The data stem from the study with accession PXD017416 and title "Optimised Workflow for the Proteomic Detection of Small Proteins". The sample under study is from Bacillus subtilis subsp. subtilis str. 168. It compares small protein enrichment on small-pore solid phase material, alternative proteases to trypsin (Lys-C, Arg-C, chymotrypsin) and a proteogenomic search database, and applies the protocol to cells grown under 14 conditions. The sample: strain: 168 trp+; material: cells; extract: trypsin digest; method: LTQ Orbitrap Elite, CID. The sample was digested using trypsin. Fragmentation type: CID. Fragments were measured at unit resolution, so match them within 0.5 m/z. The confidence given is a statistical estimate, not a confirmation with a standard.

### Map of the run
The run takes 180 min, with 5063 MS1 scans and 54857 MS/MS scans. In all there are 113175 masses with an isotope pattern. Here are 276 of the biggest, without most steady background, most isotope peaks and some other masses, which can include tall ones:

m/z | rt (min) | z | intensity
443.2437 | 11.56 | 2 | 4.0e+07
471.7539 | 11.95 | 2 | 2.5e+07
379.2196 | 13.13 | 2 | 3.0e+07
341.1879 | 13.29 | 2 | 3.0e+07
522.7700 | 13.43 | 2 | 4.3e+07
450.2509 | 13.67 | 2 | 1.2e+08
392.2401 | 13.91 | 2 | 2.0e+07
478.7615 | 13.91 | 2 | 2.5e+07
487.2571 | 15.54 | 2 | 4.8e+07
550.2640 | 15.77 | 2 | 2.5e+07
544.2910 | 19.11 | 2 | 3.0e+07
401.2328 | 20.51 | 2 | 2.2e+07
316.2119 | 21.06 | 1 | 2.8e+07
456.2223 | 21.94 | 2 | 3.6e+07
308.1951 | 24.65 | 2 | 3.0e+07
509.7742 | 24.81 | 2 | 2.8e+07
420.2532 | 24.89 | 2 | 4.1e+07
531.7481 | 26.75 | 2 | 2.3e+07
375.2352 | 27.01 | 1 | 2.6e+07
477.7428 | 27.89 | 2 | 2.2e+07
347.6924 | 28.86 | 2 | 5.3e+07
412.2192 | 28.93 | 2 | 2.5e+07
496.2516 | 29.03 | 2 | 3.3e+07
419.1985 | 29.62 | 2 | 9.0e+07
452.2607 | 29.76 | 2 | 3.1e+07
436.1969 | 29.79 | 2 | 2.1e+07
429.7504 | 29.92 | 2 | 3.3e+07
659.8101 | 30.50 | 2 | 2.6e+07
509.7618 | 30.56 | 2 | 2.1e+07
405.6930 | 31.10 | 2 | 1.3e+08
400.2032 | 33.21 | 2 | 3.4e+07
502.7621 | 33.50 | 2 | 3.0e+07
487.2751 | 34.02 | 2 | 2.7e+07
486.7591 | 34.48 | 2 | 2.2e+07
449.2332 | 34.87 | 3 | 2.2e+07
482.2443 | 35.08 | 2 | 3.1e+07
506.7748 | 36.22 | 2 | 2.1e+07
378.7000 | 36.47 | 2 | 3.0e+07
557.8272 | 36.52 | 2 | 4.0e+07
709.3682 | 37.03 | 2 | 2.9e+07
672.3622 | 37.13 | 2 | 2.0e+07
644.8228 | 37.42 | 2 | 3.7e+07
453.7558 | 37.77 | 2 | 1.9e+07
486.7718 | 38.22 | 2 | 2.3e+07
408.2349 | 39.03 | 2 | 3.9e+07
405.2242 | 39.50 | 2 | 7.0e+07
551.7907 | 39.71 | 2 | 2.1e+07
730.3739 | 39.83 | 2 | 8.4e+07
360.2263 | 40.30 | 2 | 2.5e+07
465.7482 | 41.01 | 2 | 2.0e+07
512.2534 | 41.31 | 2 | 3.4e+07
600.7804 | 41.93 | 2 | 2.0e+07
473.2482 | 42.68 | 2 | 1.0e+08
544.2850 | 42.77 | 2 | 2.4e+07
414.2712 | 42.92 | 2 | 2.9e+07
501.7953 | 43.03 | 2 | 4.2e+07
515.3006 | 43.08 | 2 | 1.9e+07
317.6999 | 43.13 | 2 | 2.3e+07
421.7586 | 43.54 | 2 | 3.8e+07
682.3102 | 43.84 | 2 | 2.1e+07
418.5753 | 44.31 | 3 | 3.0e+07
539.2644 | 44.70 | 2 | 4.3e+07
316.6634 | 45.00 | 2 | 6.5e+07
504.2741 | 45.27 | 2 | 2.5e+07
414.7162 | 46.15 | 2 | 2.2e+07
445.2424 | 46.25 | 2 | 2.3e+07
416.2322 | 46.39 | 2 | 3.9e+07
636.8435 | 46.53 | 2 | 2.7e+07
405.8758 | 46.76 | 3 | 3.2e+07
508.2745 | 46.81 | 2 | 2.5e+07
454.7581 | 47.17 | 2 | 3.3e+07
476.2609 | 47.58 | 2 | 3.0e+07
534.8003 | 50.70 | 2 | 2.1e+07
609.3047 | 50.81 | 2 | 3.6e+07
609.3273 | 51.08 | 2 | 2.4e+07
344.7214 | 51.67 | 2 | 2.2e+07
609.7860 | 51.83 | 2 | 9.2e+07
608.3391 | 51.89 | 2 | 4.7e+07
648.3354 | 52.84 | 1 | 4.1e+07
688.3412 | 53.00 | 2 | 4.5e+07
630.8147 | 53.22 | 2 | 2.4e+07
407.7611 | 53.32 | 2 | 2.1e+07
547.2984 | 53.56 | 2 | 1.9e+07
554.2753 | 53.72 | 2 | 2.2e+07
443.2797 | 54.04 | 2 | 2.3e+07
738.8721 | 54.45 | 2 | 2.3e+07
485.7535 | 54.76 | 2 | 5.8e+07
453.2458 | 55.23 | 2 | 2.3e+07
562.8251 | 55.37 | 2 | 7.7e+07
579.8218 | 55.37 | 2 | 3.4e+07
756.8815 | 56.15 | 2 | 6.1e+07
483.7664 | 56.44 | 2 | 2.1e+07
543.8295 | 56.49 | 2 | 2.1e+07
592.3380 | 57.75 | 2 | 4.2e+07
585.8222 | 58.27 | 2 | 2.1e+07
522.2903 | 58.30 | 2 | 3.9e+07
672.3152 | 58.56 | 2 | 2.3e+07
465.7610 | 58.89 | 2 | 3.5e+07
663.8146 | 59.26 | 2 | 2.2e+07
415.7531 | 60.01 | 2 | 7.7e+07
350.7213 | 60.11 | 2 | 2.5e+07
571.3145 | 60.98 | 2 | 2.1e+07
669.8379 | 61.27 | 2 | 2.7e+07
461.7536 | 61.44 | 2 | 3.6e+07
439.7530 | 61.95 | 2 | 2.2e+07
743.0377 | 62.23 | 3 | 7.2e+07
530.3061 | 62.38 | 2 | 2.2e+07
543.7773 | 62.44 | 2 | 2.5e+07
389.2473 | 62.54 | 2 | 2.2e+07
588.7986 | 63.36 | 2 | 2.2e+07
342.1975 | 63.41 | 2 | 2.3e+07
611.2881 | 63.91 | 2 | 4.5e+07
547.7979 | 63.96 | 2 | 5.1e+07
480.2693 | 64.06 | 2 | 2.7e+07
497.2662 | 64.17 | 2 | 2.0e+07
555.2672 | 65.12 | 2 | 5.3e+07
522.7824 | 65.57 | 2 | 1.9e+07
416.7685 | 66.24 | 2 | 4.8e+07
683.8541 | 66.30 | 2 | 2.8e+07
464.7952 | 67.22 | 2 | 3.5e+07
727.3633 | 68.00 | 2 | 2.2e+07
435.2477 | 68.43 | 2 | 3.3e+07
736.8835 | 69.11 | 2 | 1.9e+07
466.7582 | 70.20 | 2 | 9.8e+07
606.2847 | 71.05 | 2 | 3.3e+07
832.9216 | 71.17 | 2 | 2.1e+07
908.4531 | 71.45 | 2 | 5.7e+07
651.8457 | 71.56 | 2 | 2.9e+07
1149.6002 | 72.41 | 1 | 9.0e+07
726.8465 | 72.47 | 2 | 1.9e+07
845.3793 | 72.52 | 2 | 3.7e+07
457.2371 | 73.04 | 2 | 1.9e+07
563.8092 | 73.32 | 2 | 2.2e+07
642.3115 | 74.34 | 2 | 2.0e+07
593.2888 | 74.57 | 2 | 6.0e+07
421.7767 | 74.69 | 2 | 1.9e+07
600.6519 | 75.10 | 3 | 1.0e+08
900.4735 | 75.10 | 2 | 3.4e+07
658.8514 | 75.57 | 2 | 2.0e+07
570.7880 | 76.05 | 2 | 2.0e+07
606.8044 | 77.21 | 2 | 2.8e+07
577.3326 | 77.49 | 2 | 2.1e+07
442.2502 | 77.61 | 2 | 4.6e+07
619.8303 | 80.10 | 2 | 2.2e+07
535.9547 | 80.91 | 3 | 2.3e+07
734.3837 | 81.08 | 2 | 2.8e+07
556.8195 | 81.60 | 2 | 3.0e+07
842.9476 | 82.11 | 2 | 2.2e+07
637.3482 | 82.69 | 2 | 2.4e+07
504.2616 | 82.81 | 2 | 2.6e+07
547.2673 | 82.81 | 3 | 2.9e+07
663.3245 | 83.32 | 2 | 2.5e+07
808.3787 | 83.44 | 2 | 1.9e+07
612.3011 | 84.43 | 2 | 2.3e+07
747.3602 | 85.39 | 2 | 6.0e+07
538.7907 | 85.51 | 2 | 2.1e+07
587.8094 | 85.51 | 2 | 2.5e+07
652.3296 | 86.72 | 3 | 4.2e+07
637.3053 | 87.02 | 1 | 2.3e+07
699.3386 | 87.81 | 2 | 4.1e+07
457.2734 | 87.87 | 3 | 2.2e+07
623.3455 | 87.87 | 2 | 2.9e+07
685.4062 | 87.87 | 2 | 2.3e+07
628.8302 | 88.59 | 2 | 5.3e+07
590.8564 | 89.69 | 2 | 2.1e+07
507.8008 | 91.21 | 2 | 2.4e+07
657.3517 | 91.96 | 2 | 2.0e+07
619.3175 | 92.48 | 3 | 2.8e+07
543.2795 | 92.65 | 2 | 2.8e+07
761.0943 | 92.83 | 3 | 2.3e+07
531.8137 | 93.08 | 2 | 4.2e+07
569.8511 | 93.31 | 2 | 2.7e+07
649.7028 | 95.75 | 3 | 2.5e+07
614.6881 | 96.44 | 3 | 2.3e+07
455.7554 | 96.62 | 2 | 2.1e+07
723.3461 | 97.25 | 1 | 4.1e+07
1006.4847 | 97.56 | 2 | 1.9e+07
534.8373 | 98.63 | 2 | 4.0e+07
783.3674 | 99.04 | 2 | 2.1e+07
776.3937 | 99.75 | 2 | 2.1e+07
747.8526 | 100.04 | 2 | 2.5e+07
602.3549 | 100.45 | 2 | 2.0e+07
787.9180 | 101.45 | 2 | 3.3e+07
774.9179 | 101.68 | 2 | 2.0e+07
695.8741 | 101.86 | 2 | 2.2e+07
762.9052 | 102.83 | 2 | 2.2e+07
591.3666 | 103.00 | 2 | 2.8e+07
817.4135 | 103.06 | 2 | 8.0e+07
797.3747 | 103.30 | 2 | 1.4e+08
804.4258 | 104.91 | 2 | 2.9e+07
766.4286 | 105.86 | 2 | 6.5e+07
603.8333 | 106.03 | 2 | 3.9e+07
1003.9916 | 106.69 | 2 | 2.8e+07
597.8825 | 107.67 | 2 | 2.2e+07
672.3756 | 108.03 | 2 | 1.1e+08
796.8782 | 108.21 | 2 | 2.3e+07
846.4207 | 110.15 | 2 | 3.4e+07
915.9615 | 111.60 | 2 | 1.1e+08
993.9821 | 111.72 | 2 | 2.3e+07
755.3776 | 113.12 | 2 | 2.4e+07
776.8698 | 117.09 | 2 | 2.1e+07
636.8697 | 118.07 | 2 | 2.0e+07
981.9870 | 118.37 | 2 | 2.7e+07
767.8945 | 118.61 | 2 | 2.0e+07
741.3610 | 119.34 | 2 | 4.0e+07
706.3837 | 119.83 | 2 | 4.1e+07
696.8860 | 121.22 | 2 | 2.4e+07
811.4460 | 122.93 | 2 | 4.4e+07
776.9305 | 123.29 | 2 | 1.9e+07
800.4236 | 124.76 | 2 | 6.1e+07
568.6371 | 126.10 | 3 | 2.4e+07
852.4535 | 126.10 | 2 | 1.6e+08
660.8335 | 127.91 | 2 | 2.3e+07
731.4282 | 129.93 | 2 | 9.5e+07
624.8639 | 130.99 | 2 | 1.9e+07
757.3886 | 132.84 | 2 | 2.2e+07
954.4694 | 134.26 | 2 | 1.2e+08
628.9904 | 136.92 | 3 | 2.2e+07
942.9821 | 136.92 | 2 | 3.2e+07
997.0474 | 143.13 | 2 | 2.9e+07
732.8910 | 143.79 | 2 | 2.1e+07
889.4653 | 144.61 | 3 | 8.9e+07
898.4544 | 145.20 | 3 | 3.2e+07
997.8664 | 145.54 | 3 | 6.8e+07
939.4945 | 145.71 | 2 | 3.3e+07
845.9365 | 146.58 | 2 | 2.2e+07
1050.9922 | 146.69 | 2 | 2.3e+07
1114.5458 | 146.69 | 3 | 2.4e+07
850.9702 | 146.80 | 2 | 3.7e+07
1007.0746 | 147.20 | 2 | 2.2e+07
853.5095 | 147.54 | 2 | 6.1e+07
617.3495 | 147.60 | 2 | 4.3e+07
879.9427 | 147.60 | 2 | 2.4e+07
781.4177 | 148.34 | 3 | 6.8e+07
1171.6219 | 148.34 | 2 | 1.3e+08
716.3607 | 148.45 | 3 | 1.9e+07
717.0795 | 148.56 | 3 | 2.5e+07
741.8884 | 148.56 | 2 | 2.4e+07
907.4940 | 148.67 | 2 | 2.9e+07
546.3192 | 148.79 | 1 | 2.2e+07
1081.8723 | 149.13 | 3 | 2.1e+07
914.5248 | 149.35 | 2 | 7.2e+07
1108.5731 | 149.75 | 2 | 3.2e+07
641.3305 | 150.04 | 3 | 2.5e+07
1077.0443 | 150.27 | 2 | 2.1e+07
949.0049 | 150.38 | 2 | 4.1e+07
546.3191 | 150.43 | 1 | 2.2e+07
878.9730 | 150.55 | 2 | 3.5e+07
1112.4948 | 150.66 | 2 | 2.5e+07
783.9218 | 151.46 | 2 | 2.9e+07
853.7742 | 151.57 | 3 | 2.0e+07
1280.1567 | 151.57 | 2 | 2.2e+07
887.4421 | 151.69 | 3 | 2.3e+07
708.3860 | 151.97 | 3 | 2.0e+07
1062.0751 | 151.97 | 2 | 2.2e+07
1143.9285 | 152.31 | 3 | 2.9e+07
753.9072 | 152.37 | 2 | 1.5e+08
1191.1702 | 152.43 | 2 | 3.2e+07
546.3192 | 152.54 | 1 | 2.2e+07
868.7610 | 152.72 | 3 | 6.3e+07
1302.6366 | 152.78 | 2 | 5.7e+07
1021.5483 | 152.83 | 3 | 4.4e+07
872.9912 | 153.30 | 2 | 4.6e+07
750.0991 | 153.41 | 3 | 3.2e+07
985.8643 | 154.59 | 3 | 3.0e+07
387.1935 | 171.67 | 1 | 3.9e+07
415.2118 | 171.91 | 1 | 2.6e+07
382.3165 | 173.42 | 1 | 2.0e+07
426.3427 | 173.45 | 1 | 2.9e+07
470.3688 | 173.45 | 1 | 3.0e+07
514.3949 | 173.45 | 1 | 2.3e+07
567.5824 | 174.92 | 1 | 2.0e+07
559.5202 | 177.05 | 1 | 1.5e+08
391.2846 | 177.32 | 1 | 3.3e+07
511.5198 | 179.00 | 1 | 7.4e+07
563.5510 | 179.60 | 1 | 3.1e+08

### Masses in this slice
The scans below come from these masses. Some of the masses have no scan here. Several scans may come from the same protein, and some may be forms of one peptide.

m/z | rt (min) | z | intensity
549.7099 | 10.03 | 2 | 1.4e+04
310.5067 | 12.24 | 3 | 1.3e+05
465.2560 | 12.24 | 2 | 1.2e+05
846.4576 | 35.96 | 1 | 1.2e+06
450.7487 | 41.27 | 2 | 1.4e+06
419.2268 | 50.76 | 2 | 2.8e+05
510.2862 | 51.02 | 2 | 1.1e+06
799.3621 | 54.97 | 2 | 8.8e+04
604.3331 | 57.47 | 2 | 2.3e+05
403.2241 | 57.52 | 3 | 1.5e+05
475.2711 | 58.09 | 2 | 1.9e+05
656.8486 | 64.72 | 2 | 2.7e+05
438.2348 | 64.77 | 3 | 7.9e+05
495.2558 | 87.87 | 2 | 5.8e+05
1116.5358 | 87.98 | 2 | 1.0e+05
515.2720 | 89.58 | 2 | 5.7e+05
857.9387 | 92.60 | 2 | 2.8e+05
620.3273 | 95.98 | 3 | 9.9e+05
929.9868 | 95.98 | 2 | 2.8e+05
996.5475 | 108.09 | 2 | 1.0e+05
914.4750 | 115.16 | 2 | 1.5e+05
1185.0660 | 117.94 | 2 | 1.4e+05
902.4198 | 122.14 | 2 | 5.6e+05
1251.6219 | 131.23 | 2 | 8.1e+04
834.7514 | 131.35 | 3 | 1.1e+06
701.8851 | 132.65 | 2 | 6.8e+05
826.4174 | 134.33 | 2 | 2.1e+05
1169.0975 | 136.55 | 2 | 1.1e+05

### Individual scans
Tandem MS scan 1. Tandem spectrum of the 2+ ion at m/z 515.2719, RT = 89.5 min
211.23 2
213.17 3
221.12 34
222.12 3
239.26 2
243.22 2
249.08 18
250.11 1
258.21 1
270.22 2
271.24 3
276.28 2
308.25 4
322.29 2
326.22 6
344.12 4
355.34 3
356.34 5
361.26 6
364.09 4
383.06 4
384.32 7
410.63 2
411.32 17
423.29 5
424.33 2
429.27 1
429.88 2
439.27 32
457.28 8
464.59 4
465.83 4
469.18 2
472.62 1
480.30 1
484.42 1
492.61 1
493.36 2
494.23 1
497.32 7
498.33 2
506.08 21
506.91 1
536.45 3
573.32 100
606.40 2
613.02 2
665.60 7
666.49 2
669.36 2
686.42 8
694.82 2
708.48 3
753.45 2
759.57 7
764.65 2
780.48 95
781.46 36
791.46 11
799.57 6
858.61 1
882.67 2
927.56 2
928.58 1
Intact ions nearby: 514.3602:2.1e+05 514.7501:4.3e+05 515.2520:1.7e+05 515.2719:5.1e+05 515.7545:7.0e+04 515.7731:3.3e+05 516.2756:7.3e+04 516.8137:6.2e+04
Proposed sequence: ETIIPDWR [95%]
Peak identities:
m/z 213.17: b2-H2O
m/z 326.22: b3-H2O
m/z 361.26: y2
m/z 439.27: b4-H2O
m/z 457.28: b4
m/z 506.08: p-H2O^2
m/z 536.45: b5-H2O
m/z 573.32: y4
m/z 686.42: y5
m/z 799.57: y6

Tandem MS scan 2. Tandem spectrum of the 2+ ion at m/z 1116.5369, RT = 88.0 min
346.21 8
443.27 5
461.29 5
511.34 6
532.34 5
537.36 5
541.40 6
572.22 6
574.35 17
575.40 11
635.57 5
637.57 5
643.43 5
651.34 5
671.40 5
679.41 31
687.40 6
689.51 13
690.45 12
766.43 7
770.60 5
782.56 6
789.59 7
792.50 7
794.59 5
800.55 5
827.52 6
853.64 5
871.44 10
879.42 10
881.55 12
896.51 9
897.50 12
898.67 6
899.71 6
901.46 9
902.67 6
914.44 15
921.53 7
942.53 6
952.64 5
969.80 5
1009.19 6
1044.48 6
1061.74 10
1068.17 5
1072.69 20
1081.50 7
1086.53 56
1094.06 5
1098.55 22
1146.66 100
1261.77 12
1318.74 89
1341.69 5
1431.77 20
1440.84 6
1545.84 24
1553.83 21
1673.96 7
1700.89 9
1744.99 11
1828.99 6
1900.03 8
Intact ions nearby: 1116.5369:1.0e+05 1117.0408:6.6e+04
Proposed sequence: GSAGSGAAQNIGDPQEIFQAGTR [99%]
Peak identities:
m/z 532.34: y5
m/z 541.40: b8-H2O
m/z 679.41: y6
m/z 687.40: b9
m/z 792.50: y7
m/z 896.51: b11-H2O
m/z 897.50: b11-NH3
m/z 898.67: b11-NH3 M+1
m/z 914.44: b11
m/z 921.53: y8
m/z 1009.19: y20^2
m/z 1086.53: b13
m/z 1146.66: y10
m/z 1261.77: y11
m/z 1318.74: y12
m/z 1431.77: y13
m/z 1440.84: b16
m/z 1545.84: y14
m/z 1553.83: b17
m/z 1673.96: y15
m/z 1700.89: b18
m/z 1744.99: y16
m/z 1828.99: b19
m/z 1900.03: b20

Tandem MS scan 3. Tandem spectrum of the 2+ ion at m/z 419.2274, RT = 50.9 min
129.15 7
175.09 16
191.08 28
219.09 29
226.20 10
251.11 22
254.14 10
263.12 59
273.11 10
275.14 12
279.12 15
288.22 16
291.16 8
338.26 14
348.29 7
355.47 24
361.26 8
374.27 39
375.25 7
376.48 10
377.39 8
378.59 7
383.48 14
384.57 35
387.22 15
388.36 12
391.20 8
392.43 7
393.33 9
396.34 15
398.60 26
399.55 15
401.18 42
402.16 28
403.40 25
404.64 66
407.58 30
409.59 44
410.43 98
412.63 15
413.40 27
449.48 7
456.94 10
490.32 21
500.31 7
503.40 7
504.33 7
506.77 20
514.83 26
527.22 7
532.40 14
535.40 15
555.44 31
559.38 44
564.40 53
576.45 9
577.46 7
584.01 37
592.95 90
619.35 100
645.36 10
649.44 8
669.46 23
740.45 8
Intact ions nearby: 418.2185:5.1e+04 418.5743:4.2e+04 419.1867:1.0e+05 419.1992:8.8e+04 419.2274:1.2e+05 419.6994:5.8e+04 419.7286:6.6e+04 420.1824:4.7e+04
Proposed sequence: MSSKEKK [35%]
Peak identities:
m/z 129.15: y1-H2O
m/z 191.08: a2
m/z 219.09: b2
m/z 275.14: y2
m/z 288.22: b3-H2O
m/z 387.22: y3-NH3
m/z 410.43: p-H2O^2
m/z 532.40: y4
m/z 619.35: y5

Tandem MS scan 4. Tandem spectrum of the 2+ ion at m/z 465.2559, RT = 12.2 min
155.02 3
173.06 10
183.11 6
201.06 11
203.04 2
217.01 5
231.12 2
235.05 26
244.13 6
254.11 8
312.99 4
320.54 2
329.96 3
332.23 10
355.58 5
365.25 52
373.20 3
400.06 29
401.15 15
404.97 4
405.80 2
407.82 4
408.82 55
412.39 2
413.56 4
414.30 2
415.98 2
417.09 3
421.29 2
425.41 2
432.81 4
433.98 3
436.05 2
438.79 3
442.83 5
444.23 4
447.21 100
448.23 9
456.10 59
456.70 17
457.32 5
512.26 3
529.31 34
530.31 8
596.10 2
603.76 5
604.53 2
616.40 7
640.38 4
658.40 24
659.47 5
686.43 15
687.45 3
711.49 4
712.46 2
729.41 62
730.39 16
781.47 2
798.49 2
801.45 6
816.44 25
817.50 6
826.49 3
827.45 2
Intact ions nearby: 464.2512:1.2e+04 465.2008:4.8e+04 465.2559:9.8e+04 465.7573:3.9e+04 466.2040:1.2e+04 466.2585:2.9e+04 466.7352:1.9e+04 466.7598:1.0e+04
Proposed sequence: LSAEERPK [99%]
Peak identities:
m/z 173.06: a2
m/z 183.11: b2-H2O
m/z 201.06: b2
m/z 254.11: b3-H2O
m/z 365.25: y6^2
m/z 400.06: y3 or y7-H2O^2
m/z 408.82: y7^2
m/z 456.10: p-H2O^2
m/z 529.31: y4
m/z 640.38: y5-H2O
m/z 658.40: y5
m/z 659.47: y5 M+1
m/z 686.43: b6
m/z 687.45: b6 M+1
m/z 711.49: y6-H2O
m/z 729.41: y6
m/z 730.39: y6 M+1
m/z 798.49: y7-H2O
m/z 816.44: y7
m/z 817.50: y7 M+1

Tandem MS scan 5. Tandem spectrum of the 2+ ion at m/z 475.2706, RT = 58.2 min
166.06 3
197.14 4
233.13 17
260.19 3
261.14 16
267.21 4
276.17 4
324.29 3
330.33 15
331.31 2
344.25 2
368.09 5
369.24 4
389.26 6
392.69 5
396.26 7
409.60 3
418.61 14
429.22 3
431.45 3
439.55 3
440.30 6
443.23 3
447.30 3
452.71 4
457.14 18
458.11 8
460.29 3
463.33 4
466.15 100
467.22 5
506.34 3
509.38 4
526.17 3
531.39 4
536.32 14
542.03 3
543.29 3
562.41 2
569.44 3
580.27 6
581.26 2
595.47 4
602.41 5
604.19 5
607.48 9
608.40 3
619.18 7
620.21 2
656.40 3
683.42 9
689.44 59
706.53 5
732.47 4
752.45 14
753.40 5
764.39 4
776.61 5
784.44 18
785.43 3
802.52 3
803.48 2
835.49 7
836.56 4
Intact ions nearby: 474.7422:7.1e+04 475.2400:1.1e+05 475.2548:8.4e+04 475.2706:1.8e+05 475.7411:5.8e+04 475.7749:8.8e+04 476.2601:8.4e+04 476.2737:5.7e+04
Proposed sequence: FLSAAAELK [99%]
Peak identities:
m/z 233.13: a2
m/z 260.19: y2
m/z 261.14: b2
m/z 330.33: b3-H2O
m/z 389.26: y3
m/z 443.23: y4-NH3
m/z 460.29: y4
m/z 466.15: p-H2O^2
m/z 531.39: y5
m/z 543.29: b6-H2O
m/z 602.41: y6
m/z 689.44: y7
m/z 784.44: y8-H2O
m/z 802.52: y8

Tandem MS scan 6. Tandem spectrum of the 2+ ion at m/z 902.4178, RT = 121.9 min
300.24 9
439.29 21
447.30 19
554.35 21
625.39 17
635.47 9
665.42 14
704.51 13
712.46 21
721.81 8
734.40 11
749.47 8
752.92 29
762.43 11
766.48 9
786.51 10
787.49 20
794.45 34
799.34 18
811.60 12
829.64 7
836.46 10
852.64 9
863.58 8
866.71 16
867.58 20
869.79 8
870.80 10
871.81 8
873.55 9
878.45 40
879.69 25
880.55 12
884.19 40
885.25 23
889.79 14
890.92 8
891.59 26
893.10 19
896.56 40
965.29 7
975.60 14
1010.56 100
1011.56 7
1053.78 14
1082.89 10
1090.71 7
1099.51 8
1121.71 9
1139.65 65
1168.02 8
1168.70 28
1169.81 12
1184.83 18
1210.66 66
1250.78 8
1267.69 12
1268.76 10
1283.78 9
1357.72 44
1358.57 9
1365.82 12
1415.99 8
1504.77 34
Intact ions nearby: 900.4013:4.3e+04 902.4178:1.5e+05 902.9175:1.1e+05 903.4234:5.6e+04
Proposed sequence: WLFFAENPSSADTYR [99%]
Peak identities:
m/z 300.24: b2
m/z 439.29: y3
m/z 447.30: b3
m/z 554.35: y4
m/z 625.39: y5
m/z 665.42: b5
m/z 712.46: y6
m/z 752.92: y13^2
m/z 766.48: a6
m/z 794.45: b6
m/z 799.34: y7
m/z 891.59: b7-NH3
m/z 896.56: y8
m/z 1010.56: y9
m/z 1011.56: y9 M+1
m/z 1139.65: y10
m/z 1210.66: y11
m/z 1250.78: b11
m/z 1357.72: y12
m/z 1358.57: y12 M+1
m/z 1365.82: b12
m/z 1504.77: y13

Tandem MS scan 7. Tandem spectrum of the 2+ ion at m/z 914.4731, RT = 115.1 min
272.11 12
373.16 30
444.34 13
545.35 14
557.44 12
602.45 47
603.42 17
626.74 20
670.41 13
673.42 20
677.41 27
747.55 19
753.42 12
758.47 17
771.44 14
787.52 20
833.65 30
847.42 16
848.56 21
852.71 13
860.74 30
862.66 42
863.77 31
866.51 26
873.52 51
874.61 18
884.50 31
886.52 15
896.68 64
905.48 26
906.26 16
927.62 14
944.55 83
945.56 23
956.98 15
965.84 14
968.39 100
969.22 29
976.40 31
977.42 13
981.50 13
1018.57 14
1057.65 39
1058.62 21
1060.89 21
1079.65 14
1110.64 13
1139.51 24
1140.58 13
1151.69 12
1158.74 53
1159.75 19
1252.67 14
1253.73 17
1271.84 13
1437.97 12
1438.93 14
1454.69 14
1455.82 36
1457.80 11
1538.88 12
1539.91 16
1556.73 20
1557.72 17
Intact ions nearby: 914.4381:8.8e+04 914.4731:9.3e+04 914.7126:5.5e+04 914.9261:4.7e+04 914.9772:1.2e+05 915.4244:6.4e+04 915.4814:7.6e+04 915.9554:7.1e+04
Proposed sequence: EAGIDALTLADNSLATPR [99%]
Peak identities:
m/z 272.11: y2
m/z 373.16: y3
m/z 444.34: y4
m/z 557.44: y5
m/z 670.41: b7
m/z 753.42: b8-H2O
m/z 758.47: y7
m/z 771.44: b8
m/z 866.51: b9-H2O
m/z 873.52: y8
m/z 874.61: y8 M+1
m/z 884.50: b9
m/z 905.48: p-H2O^2
m/z 927.62: a10 or y9-NH3
m/z 944.55: y9
m/z 945.56: y9 M+1
m/z 1057.65: y10
m/z 1058.62: y10 M+1
m/z 1158.74: y11
m/z 1159.75: y11 M+1
m/z 1253.73: y12-H2O or b13-H2O
m/z 1271.84: y12
m/z 1455.82: b15
m/z 1457.80: y14
m/z 1538.88: b16-H2O
m/z 1539.91: b16-NH3
m/z 1556.73: b16
m/z 1557.72: b16 M+1

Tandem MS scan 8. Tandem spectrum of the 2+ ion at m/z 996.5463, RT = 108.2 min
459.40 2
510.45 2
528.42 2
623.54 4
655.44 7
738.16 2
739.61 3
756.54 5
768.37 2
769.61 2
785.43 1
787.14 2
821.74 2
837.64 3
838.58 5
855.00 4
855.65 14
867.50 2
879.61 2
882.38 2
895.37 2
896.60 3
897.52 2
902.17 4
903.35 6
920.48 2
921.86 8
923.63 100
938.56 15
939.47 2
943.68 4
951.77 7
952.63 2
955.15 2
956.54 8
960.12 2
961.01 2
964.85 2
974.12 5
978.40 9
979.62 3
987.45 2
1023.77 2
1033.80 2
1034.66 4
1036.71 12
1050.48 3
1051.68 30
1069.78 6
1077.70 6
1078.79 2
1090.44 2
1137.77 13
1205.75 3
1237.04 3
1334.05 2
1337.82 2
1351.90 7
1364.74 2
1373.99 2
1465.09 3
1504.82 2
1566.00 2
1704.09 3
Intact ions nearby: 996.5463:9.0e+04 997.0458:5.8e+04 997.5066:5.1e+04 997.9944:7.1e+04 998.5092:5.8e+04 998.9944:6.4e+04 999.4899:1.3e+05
Proposed sequence: (+57.02)-LAGQTIDVTLPGNPVAVGGR [60%]
Peak identities:
m/z 459.40: y5
m/z 510.45: b5-H2O
m/z 528.42: b5
m/z 623.54: b6-H2O
m/z 655.44: y7
m/z 739.61: b7-NH3
m/z 756.54: b7
m/z 837.64: b8-H2O
m/z 838.58: b8-NH3
m/z 855.65: b8
m/z 923.63: y10
m/z 938.56: b9-H2O
m/z 956.54: b9
m/z 1036.71: y11
m/z 1051.68: b10-H2O
m/z 1069.78: b10
m/z 1137.77: y12
m/z 1205.75: b12-H2O
m/z 1337.82: b13
m/z 1351.90: y14
m/z 1465.09: y15
m/z 1704.09: b17

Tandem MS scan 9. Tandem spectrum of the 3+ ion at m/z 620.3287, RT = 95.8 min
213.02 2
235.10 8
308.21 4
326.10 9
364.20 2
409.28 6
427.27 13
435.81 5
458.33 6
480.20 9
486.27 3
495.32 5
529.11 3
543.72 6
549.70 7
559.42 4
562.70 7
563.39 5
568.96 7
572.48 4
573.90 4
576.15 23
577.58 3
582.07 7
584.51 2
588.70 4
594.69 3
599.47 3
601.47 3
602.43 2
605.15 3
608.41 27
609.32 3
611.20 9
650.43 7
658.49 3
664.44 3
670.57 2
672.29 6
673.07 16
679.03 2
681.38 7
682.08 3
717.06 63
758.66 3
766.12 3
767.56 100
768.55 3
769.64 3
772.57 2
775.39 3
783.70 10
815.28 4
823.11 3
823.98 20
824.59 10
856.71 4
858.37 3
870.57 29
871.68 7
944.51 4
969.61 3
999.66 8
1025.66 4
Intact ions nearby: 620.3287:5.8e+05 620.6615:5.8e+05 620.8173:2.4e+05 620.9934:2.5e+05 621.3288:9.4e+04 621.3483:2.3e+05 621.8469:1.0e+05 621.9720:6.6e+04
Proposed sequence: DPLTAQPHEPDVSALIR [99%]
Peak identities:
m/z 213.02: b2
m/z 308.21: b3-H2O
m/z 326.10: b3
m/z 409.28: b4-H2O
m/z 427.27: b4
m/z 435.81: y8^2
m/z 480.20: b5-H2O
m/z 495.32: b9^2
m/z 559.42: y5
m/z 568.96: y10^2
m/z 576.15: y16-H2O^3
m/z 601.47: b11^2
m/z 608.41: b6-H2O or y11-H2O^2
m/z 658.49: y6
m/z 681.38: y12^2
m/z 717.06: y13^2
m/z 767.56: y14^2
m/z 823.98: y15^2
m/z 870.57: y8
m/z 871.68: y8 M+1
m/z 999.66: y9

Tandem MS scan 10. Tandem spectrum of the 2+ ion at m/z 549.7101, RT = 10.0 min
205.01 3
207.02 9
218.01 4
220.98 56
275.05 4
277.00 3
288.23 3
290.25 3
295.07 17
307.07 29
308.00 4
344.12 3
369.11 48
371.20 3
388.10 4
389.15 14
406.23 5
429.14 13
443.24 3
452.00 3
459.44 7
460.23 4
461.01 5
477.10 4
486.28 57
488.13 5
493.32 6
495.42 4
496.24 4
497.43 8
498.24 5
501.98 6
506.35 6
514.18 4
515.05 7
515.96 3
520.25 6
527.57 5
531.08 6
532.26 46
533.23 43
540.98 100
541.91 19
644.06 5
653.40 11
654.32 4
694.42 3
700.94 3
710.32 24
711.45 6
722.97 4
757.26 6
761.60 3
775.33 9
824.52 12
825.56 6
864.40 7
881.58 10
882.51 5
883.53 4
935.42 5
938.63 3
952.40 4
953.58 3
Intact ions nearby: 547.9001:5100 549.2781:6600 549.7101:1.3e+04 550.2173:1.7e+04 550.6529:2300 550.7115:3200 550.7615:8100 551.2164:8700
Proposed sequence: C(+57.02)GGNGC(+57.02)SVC(+57.02)K [99%]
Peak identities:
m/z 218.01: b2
m/z 275.05: b3
m/z 290.25: y2-NH3
m/z 307.07: y2
m/z 371.20: b4-H2O
m/z 389.15: b4
m/z 406.23: y3
m/z 429.14: b5-NH3
m/z 493.32: y4
m/z 540.98: p-H2O^2
m/z 653.40: y5
m/z 654.32: y5 M+1
m/z 710.32: y6
m/z 711.45: y6 M+1
m/z 775.33: b8-NH3
m/z 824.52: y7
m/z 825.56: y7 M+1
m/z 864.40: y8-NH3
m/z 881.58: y8
m/z 882.51: y8 M+1
m/z 935.42: b9-NH3
m/z 952.40: b9

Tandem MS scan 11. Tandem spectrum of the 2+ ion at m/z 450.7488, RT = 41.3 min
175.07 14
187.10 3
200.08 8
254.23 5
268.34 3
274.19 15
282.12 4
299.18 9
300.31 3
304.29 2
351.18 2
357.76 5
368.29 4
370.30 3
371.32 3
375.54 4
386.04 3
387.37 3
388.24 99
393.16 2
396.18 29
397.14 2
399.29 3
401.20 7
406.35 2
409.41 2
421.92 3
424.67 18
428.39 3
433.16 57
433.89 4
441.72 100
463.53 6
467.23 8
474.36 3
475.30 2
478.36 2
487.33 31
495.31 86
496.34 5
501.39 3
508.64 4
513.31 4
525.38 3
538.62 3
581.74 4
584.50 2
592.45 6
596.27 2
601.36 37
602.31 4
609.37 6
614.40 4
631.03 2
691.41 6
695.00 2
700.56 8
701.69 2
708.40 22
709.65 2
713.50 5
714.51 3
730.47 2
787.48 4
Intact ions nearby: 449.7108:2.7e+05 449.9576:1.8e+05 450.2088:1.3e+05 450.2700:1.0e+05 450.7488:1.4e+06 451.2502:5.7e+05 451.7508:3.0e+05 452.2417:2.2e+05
Proposed sequence: EGLNVNVR [99%]
Peak identities:
m/z 175.07: y1
m/z 187.10: b2
m/z 274.19: y2
m/z 282.12: b3-H2O
m/z 388.24: y3
m/z 396.18: b4-H2O
m/z 441.72: p-H2O^2
m/z 487.33: y4
m/z 495.31: b5-H2O
m/z 513.31: b5
m/z 601.36: y5
m/z 602.31: y5 M+1
m/z 609.37: b6-H2O
m/z 708.40: b7-H2O

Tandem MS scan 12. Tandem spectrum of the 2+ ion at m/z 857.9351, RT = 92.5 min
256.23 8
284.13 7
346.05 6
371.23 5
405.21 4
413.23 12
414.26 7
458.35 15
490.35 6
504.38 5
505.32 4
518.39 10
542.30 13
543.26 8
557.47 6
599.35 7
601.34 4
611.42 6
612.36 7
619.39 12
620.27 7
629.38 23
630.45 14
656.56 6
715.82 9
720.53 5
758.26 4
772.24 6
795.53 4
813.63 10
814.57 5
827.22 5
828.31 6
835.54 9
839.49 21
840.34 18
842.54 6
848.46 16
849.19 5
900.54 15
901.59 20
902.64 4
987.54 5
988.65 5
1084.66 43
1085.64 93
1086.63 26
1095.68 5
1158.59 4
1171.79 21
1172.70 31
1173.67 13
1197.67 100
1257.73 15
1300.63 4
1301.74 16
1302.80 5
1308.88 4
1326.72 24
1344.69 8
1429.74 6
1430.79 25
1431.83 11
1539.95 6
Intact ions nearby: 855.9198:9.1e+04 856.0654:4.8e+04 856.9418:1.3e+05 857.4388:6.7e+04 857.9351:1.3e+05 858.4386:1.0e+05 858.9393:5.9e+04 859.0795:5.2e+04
Proposed sequence: GFAIEPEEGEVVSPVR [99%]
Peak identities:
m/z 256.23: y2-H2O
m/z 458.35: y4
m/z 490.35: a5
m/z 518.39: b5
m/z 557.47: y5
m/z 599.35: y11^2
m/z 656.56: y6
m/z 720.53: y13^2
m/z 842.54: y8
m/z 849.19: p-H2O^2
m/z 1158.59: b11
m/z 1197.67: y11
m/z 1257.73: b12
m/z 1326.72: y12
m/z 1344.69: b13

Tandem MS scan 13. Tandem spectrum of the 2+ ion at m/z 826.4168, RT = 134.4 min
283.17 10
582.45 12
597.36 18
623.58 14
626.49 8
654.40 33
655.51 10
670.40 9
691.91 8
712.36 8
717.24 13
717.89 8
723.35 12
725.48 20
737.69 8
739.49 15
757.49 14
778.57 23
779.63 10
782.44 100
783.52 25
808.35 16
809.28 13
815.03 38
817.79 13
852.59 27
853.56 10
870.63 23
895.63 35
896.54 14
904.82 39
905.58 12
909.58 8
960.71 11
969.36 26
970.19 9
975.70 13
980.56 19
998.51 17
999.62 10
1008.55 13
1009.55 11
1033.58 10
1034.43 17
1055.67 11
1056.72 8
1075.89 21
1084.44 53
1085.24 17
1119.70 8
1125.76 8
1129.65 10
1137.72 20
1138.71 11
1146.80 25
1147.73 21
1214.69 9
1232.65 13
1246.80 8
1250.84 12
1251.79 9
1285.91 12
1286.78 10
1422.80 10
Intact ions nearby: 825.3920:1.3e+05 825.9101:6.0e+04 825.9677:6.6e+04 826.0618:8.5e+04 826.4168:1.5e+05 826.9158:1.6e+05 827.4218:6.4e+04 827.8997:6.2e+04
Proposed sequence: GTGWIEILGAGMVHPN [99%]
Peak identities:
m/z 597.36: y5
m/z 654.40: y6
m/z 655.51: y6 M+1
m/z 725.48: y7
m/z 739.49: b7-H2O
m/z 757.49: b7
m/z 782.44: y8
m/z 783.52: y8 M+1
m/z 817.79: p-H2O^2
m/z 852.59: b8-H2O
m/z 853.56: b8-H2O M+1
m/z 870.63: b8
m/z 895.63: y9
m/z 896.54: y9 M+1
m/z 909.58: b9-H2O
m/z 980.56: b10-H2O
m/z 998.51: b10
m/z 999.62: b10 M+1
m/z 1008.55: y10
m/z 1055.67: b11
m/z 1056.72: b11 M+1
m/z 1119.70: y11-H2O
m/z 1137.72: y11
m/z 1138.71: y11 M+1
m/z 1250.84: y12
m/z 1251.79: y12 M+1
m/z 1285.91: b13
m/z 1286.78: b13 M+1
m/z 1422.80: b14

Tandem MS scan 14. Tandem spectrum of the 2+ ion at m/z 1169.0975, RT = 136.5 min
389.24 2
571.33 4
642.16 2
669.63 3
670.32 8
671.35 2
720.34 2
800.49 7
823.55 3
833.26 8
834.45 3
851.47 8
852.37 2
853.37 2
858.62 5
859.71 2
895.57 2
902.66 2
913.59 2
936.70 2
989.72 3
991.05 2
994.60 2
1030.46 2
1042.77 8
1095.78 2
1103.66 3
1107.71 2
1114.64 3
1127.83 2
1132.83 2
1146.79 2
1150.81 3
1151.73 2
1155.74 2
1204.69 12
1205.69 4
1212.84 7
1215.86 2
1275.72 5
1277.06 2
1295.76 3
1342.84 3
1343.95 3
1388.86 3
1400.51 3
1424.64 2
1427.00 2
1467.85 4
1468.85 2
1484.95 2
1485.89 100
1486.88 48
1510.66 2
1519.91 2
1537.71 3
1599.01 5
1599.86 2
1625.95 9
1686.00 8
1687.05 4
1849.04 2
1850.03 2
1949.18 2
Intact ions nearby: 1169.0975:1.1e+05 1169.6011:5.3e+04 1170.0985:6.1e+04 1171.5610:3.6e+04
Proposed sequence: LC(+57.02)DVYSIPLATNMGTAEILVR at M+1 [85%]
Peak identities:
m/z 389.24: b3
m/z 720.34: b6-H2O
m/z 823.55: a7
m/z 833.26: b7-H2O
m/z 834.45: b7-H2O M+1
m/z 851.47: b7
m/z 852.37: b7 M+1
m/z 858.62: y8
m/z 859.71: y8 M+1
m/z 989.72: y9
m/z 1103.66: y10
m/z 1114.64: b10-H2O
m/z 1204.69: y11
m/z 1275.72: y12
m/z 1388.86: y13
m/z 1467.85: y14-H2O
m/z 1485.89: y14
m/z 1486.88: y14 M+1
m/z 1599.01: y15
m/z 1599.86: y15 M+1
m/z 1686.00: y16
m/z 1687.05: y16 M+1

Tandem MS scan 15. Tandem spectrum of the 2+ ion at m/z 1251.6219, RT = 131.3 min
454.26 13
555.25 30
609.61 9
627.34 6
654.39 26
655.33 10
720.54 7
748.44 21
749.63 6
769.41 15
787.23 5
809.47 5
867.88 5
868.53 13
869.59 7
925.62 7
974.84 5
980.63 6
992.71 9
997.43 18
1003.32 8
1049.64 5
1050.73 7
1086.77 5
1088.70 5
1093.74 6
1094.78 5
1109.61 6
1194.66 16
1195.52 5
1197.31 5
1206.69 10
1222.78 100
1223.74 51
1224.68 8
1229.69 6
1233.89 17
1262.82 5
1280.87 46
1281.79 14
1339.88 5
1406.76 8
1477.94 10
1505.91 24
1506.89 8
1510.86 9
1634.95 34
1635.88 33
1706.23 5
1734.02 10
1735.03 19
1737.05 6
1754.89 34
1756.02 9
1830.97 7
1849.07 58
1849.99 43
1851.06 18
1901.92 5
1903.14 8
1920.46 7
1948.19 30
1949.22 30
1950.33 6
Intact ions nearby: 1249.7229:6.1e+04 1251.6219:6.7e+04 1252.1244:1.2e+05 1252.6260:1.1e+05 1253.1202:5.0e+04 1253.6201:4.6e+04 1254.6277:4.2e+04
Proposed sequence: LRPSFFPFTEPSVEVDVTC(+57.02)FK [99%]
Peak identities:
m/z 454.26: y3 or b4
m/z 555.25: y4
m/z 654.39: y5
m/z 655.33: y5 M+1
m/z 720.54: a6
m/z 748.44: b6
m/z 749.63: b6 M+1
m/z 769.41: y6
m/z 868.53: y7
m/z 869.59: y7 M+1
m/z 980.63: y8-NH3
m/z 992.71: b8
m/z 997.43: y8
m/z 1093.74: b9
m/z 1094.78: b9 M+1
m/z 1222.78: b10
m/z 1223.74: b10 M+1
m/z 1262.82: y11-H2O
m/z 1280.87: y11
m/z 1281.79: y11 M+1
m/z 1406.76: b12
m/z 1477.94: a13
m/z 1505.91: b13
m/z 1506.89: b13 M+1
m/z 1510.86: y13
m/z 1634.95: b14
m/z 1635.88: b14 M+1
m/z 1734.02: b15
m/z 1737.05: y15-H2O
m/z 1754.89: y15
m/z 1756.02: y15 M+1
m/z 1830.97: b16-H2O
m/z 1849.07: b16
m/z 1849.99: b16 M+1
m/z 1901.92: y16
m/z 1948.19: b17
m/z 1949.22: b17 M+1

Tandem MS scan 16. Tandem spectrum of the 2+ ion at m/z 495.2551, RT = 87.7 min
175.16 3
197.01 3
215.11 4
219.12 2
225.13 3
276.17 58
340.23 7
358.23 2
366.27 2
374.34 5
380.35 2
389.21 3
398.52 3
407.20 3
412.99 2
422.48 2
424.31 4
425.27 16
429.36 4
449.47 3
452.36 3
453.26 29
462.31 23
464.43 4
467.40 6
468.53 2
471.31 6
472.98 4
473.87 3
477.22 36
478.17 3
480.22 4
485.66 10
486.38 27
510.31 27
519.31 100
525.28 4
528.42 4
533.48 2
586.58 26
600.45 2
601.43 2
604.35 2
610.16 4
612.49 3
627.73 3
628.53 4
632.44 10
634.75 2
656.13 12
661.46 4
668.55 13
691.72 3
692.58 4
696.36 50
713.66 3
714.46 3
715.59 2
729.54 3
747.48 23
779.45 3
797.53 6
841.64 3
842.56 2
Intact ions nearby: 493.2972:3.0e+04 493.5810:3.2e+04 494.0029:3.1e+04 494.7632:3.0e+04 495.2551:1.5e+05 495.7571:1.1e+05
Proposed sequence: ELDLGWTR [99%]
Peak identities:
m/z 175.16: y1
m/z 215.11: a2
m/z 225.13: b2-H2O
m/z 276.17: y2
m/z 340.23: b3-H2O
m/z 358.23: b3
m/z 453.26: b4-H2O
m/z 462.31: y3
m/z 471.31: b4
m/z 486.38: p-H2O^2
m/z 510.31: b5-H2O
m/z 519.31: y4
m/z 528.42: b5
m/z 632.44: y5
m/z 696.36: b6-H2O
m/z 747.48: y6
m/z 797.53: b7-H2O

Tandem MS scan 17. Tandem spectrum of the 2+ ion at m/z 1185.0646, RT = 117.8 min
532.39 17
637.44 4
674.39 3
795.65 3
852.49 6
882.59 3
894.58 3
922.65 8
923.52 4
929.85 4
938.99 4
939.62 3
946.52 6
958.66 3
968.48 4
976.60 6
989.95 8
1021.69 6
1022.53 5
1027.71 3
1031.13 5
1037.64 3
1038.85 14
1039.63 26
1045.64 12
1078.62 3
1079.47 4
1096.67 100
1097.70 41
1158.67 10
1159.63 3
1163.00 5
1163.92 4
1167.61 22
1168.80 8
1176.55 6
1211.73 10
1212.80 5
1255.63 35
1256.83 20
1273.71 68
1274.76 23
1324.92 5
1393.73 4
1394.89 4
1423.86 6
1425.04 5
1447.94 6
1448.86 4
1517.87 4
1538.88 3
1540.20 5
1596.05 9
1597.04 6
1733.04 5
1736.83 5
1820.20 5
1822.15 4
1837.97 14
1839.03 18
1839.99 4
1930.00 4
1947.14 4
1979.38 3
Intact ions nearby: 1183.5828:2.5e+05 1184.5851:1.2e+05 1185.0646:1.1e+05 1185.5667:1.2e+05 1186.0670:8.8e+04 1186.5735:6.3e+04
Proposed sequence: EYVTGSHGDVLDPFGGSIDIYK [50%]; alternatively EYVTGSHGDVIDPFGGSIDIYK [50%]
Peak identities, taking the likeliest candidate:
m/z 532.39: b5-H2O
m/z 637.44: b6
m/z 795.65: y7
m/z 852.49: y8
m/z 938.99: y18^2
m/z 946.52: b9
m/z 989.95: y19^2
m/z 1045.64: b10
m/z 1078.62: y10-H2O
m/z 1096.67: y10
m/z 1097.70: y10 M+1
m/z 1158.67: b11
m/z 1159.63: b11 M+1
m/z 1211.73: y11
m/z 1212.80: y11 M+1
m/z 1255.63: b12-H2O
m/z 1273.71: b12
m/z 1274.76: b12 M+1
m/z 1324.92: y12
m/z 1423.86: y13
m/z 1425.04: y13 M+1
m/z 1517.87: b14
m/z 1538.88: y14
m/z 1596.05: y15
m/z 1597.04: y15 M+1
m/z 1733.04: y16
m/z 1930.00: b19-NH3

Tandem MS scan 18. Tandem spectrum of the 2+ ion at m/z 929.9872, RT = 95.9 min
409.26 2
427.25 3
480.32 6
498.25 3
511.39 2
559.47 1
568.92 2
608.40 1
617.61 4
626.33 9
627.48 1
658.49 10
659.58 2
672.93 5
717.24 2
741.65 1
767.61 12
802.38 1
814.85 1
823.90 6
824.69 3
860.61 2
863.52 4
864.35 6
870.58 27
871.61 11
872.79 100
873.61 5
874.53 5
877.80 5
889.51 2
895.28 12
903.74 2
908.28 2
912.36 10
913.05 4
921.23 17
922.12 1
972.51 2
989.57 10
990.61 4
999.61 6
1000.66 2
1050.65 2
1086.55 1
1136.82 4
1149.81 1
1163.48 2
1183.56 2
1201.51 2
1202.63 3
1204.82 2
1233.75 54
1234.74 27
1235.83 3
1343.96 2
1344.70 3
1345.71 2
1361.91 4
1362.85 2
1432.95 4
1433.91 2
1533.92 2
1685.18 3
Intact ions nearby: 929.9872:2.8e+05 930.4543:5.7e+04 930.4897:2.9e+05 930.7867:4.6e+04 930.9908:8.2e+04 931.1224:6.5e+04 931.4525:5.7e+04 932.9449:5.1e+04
The same neutral mass as scan 9, at another charge and at about the same time. Recurring here: scan 9's b4, y5, y6, y8, y9, y10^2 and y14^2.
Proposed sequence: DPLTAQPHEPDVSALIR [99%]
Peak identities:
m/z 409.26: b4-H2O
m/z 427.25: b4
m/z 480.32: b5-H2O
m/z 498.25: b5
m/z 559.47: y5
m/z 568.92: y10^2
m/z 608.40: b6-H2O
m/z 617.61: y11^2
m/z 626.33: b6
m/z 627.48: b6 M+1
m/z 658.49: y6
m/z 659.58: y6 M+1
m/z 767.61: y14^2
m/z 860.61: b8
m/z 863.52: y16-H2O^2
m/z 870.58: y8
m/z 871.61: y8 M+1
m/z 872.79: y16^2
m/z 921.23: p-H2O^2
m/z 972.51: b9-NH3
m/z 989.57: b9
m/z 990.61: b9 M+1
m/z 999.61: y9
m/z 1000.66: y9 M+1
m/z 1086.55: b10
m/z 1136.82: y10
m/z 1201.51: b11
m/z 1233.75: y11
m/z 1234.74: y11 M+1
m/z 1344.70: y12-NH3
m/z 1345.71: y12-NH3 M+1
m/z 1361.91: y12
m/z 1362.85: y12 M+1
m/z 1432.95: y13
m/z 1433.91: y13 M+1
m/z 1533.92: y14

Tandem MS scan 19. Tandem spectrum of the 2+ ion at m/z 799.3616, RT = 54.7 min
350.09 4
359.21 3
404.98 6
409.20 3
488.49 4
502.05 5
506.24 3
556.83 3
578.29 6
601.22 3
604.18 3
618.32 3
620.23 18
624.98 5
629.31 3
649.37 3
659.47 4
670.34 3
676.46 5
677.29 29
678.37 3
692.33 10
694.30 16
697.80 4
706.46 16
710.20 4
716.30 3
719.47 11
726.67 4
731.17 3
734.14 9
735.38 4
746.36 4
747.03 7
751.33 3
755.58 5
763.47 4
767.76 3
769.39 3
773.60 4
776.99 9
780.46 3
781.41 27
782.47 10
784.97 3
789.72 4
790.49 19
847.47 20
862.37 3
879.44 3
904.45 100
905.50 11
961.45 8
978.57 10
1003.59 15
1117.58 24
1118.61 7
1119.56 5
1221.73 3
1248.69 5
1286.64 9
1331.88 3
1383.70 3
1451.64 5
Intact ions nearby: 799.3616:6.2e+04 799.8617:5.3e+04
Proposed sequence: GEYMNVGGAVNEETK [99%]
Peak identities:
m/z 350.09: b3
m/z 359.21: y3-H2O
m/z 506.24: y4
m/z 578.29: b5-NH3
m/z 620.23: y5
m/z 624.98: y12^2
m/z 676.46: b6-H2O
m/z 677.29: b6-NH3
m/z 678.37: b6-NH3 M+1
m/z 694.30: b6
m/z 706.46: y13^2
m/z 719.47: y6
m/z 751.33: b7
m/z 790.49: y7
m/z 847.47: y8
m/z 862.37: b9-NH3
m/z 879.44: b9
m/z 904.45: y9
m/z 905.50: y9 M+1
m/z 961.45: b10-NH3
m/z 978.57: b10
m/z 1003.59: y10
m/z 1117.58: y11
m/z 1118.61: y11 M+1
m/z 1221.73: b12
m/z 1248.69: y12
m/z 1451.64: b14

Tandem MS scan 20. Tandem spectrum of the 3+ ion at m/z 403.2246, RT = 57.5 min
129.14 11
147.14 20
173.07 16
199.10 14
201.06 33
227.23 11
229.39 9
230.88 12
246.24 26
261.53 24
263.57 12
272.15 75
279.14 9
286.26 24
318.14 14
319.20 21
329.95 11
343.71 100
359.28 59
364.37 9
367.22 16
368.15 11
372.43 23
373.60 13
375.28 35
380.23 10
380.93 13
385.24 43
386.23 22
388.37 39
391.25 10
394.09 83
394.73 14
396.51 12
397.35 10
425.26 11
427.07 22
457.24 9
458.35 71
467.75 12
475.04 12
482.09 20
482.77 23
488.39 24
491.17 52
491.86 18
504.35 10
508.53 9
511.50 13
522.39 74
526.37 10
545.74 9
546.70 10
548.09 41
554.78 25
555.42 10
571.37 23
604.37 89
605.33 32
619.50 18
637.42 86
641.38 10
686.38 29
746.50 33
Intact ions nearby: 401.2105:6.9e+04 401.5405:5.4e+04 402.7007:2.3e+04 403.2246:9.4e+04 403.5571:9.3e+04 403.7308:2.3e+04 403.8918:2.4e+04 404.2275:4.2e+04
Proposed sequence: VKDDIDYLVK [99%]
Peak identities:
m/z 129.14: y1-H2O
m/z 147.14: y1
m/z 246.24: y2
m/z 286.26: b5^2
m/z 319.20: y5^2
m/z 343.71: b6^2
m/z 359.28: y3
m/z 425.26: b7^2
m/z 458.35: b4
m/z 482.09: b8^2 or y8-H2O^2
m/z 491.17: y8^2
m/z 504.35: y4-H2O
m/z 522.39: y4
m/z 554.78: y9^2
m/z 571.37: b5
m/z 637.42: y5
m/z 686.38: b6

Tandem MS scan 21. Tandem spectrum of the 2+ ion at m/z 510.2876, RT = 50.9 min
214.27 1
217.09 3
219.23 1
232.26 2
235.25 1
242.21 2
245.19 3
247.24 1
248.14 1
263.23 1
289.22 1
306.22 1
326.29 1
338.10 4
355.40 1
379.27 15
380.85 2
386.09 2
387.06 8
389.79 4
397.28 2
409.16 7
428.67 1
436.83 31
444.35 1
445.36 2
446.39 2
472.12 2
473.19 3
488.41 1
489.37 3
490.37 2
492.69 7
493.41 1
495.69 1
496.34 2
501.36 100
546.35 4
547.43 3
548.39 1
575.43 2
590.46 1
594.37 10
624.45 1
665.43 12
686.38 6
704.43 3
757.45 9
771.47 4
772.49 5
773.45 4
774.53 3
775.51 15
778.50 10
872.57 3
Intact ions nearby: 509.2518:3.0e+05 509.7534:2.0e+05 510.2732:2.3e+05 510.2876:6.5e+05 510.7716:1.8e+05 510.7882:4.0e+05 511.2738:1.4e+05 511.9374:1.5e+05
Proposed sequence: QIIASQFGR [75%]
Peak identities:
m/z 338.10: b3-NH3
m/z 379.27: y3
m/z 389.79: y7^2
m/z 446.39: y8^2
m/z 489.37: y4-H2O
m/z 496.34: b5-NH3
m/z 501.36: p-H2O^2
m/z 594.37: y5
m/z 665.43: y6
m/z 771.47: b7-NH3
m/z 778.50: y7

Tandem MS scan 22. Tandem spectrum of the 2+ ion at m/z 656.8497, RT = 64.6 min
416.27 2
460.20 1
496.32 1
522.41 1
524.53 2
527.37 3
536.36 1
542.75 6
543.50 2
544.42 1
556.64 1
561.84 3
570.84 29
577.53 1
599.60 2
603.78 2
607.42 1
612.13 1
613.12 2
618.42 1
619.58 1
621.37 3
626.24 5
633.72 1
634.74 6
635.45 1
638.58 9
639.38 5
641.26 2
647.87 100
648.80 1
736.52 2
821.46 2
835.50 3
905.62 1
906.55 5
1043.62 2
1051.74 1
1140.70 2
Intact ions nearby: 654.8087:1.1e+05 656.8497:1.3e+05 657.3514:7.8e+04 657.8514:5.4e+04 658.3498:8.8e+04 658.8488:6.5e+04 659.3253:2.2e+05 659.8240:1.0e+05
Proposed sequence: ATPHAVEALFEK [99%]
Peak identities:
m/z 561.84: y10-H2O^2
m/z 570.84: y10^2
m/z 621.37: y11^2
m/z 647.87: p-H2O^2
m/z 835.50: y7
m/z 906.55: y8
m/z 1043.62: y9

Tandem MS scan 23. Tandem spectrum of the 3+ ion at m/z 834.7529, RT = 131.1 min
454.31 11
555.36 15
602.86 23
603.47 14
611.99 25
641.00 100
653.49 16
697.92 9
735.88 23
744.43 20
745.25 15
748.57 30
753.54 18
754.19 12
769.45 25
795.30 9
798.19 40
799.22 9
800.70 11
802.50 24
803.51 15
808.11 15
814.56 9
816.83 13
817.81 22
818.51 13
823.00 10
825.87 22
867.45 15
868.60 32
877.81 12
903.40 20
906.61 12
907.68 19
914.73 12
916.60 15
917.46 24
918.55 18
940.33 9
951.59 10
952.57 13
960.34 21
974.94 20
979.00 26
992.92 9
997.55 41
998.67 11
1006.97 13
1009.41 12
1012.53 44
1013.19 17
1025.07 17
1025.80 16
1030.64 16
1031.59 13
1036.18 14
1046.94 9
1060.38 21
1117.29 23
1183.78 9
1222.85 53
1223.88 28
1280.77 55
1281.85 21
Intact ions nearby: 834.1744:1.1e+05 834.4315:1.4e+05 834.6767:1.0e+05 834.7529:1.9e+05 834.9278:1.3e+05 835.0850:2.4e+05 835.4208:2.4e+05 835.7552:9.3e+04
The same neutral mass as scan 15, at another charge and at about the same time. Recurring here: scan 15's b6, b10, y4, y6, y7, y8 and y11.
Proposed sequence: LRPSFFPFTEPSVEVDVTC(+57.02)FK [99%]
Peak identities:
m/z 454.31: y3
m/z 555.36: y4
m/z 611.99: b10^2
m/z 641.00: y11^2
m/z 748.57: b6
m/z 753.54: b13^2
m/z 769.45: y6
m/z 868.60: y7
m/z 951.59: y16^2
m/z 997.55: y8
m/z 998.67: y8 M+1
m/z 1025.07: y17^2 or b18^2
m/z 1117.29: y19^2
m/z 1183.78: y10
m/z 1222.85: b10
m/z 1223.88: b10 M+1
m/z 1280.77: y11
m/z 1281.85: y11 M+1

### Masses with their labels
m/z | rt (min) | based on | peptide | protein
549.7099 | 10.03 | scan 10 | C(+57.02)GGNGC(+57.02)SVC(+57.02)K | pheS
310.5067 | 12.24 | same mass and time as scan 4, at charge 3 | LSAEERPK | pheS
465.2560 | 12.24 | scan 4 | LSAEERPK | pheS
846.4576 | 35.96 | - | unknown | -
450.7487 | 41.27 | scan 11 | EGLNVNVR | ywlE
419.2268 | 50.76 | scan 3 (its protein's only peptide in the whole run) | MSSKEKK (only a guess) | cypA, if the peptide is right (rests on one peptide)
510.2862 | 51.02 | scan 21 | QIIASQFGR (uncertain) | ywlE, if the peptide is right
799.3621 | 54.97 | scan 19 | GEYMNVGGAVNEETK | yjhA
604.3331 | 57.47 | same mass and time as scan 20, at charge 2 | VKDDIDYLVK | yjhA
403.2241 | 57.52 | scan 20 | VKDDIDYLVK | yjhA
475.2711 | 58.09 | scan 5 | FLSAAAELK | yitJ
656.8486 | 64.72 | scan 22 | ATPHAVEALFEK | ywlE
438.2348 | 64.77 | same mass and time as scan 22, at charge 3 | ATPHAVEALFEK | ywlE
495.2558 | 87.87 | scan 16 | ELDLGWTR | bshC
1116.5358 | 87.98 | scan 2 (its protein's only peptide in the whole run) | GSAGSGAAQNIGDPQEIFQAGTR | bmr3 (rests on one peptide)
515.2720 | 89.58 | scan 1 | ETIIPDWR | ydaF
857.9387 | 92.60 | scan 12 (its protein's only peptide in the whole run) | GFAIEPEEGEVVSPVR | bglP (rests on one peptide)
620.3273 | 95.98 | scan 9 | DPLTAQPHEPDVSALIR | mgsA
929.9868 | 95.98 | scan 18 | DPLTAQPHEPDVSALIR | mgsA
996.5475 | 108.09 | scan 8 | (+57.02)-LAGQTIDVTLPGNPVAVGGR (uncertain) | pheS, if the peptide is right
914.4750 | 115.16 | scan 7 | EAGIDALTLADNSLATPR | yitJ
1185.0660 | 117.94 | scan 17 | EYVTGSHGDVLDPFGGSIDIYK (I or L uncertain) | ywlE
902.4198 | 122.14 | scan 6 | WLFFAENPSSADTYR | ydaF
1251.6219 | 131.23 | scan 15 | LRPSFFPFTEPSVEVDVTC(+57.02)FK | pheS
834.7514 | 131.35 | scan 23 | LRPSFFPFTEPSVEVDVTC(+57.02)FK | pheS
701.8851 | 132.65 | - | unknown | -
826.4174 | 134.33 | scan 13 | GTGWIEILGAGMVHPN | pheS
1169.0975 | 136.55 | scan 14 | LC(+57.02)DVYSIPLATNMGTAEILVR at M+1 | mgsA

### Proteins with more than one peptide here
- Scans 1 and 6: 2 peptides of Putative ribosomal N-acetyltransferase YdaF (ydaF, P96579). These scans cover residues 37-59 of its 183 residues.
- Scans 4, 10, 13, 15 and 23: 4 peptides of Phenylalanine--tRNA ligase alpha subunit (pheS, P17921). These scans cover residues 49-56 and 247-293 of its 344 residues. Scan 8 may belong here too.
- Scans 5 and 7: 2 peptides of Bifunctional homocysteine S-methyltransferase/5,10-methylenetetrahydrofolate reductase (yitJ, O06745). These scans cover residues 335-361 of its 612 residues.
- Scans 9, 14 and 18: 2 peptides of Methylglyoxal synthase (mgsA, P42980). These scans cover residues 80-117 of its 137 residues.
- Scans 11, 17 and 22: 3 peptides of Protein-arginine-phosphatase (ywlE, P39155). These scans cover residues 28-35, 47-58 and 107-128 of its 150 residues. Scan 21 may belong here too.
- Scans 19 and 20: 2 peptides of Uncharacterized lipoprotein YjhA (yjhA, O34725). These scans cover residues 88-102 and 202-211 of its 213 residues.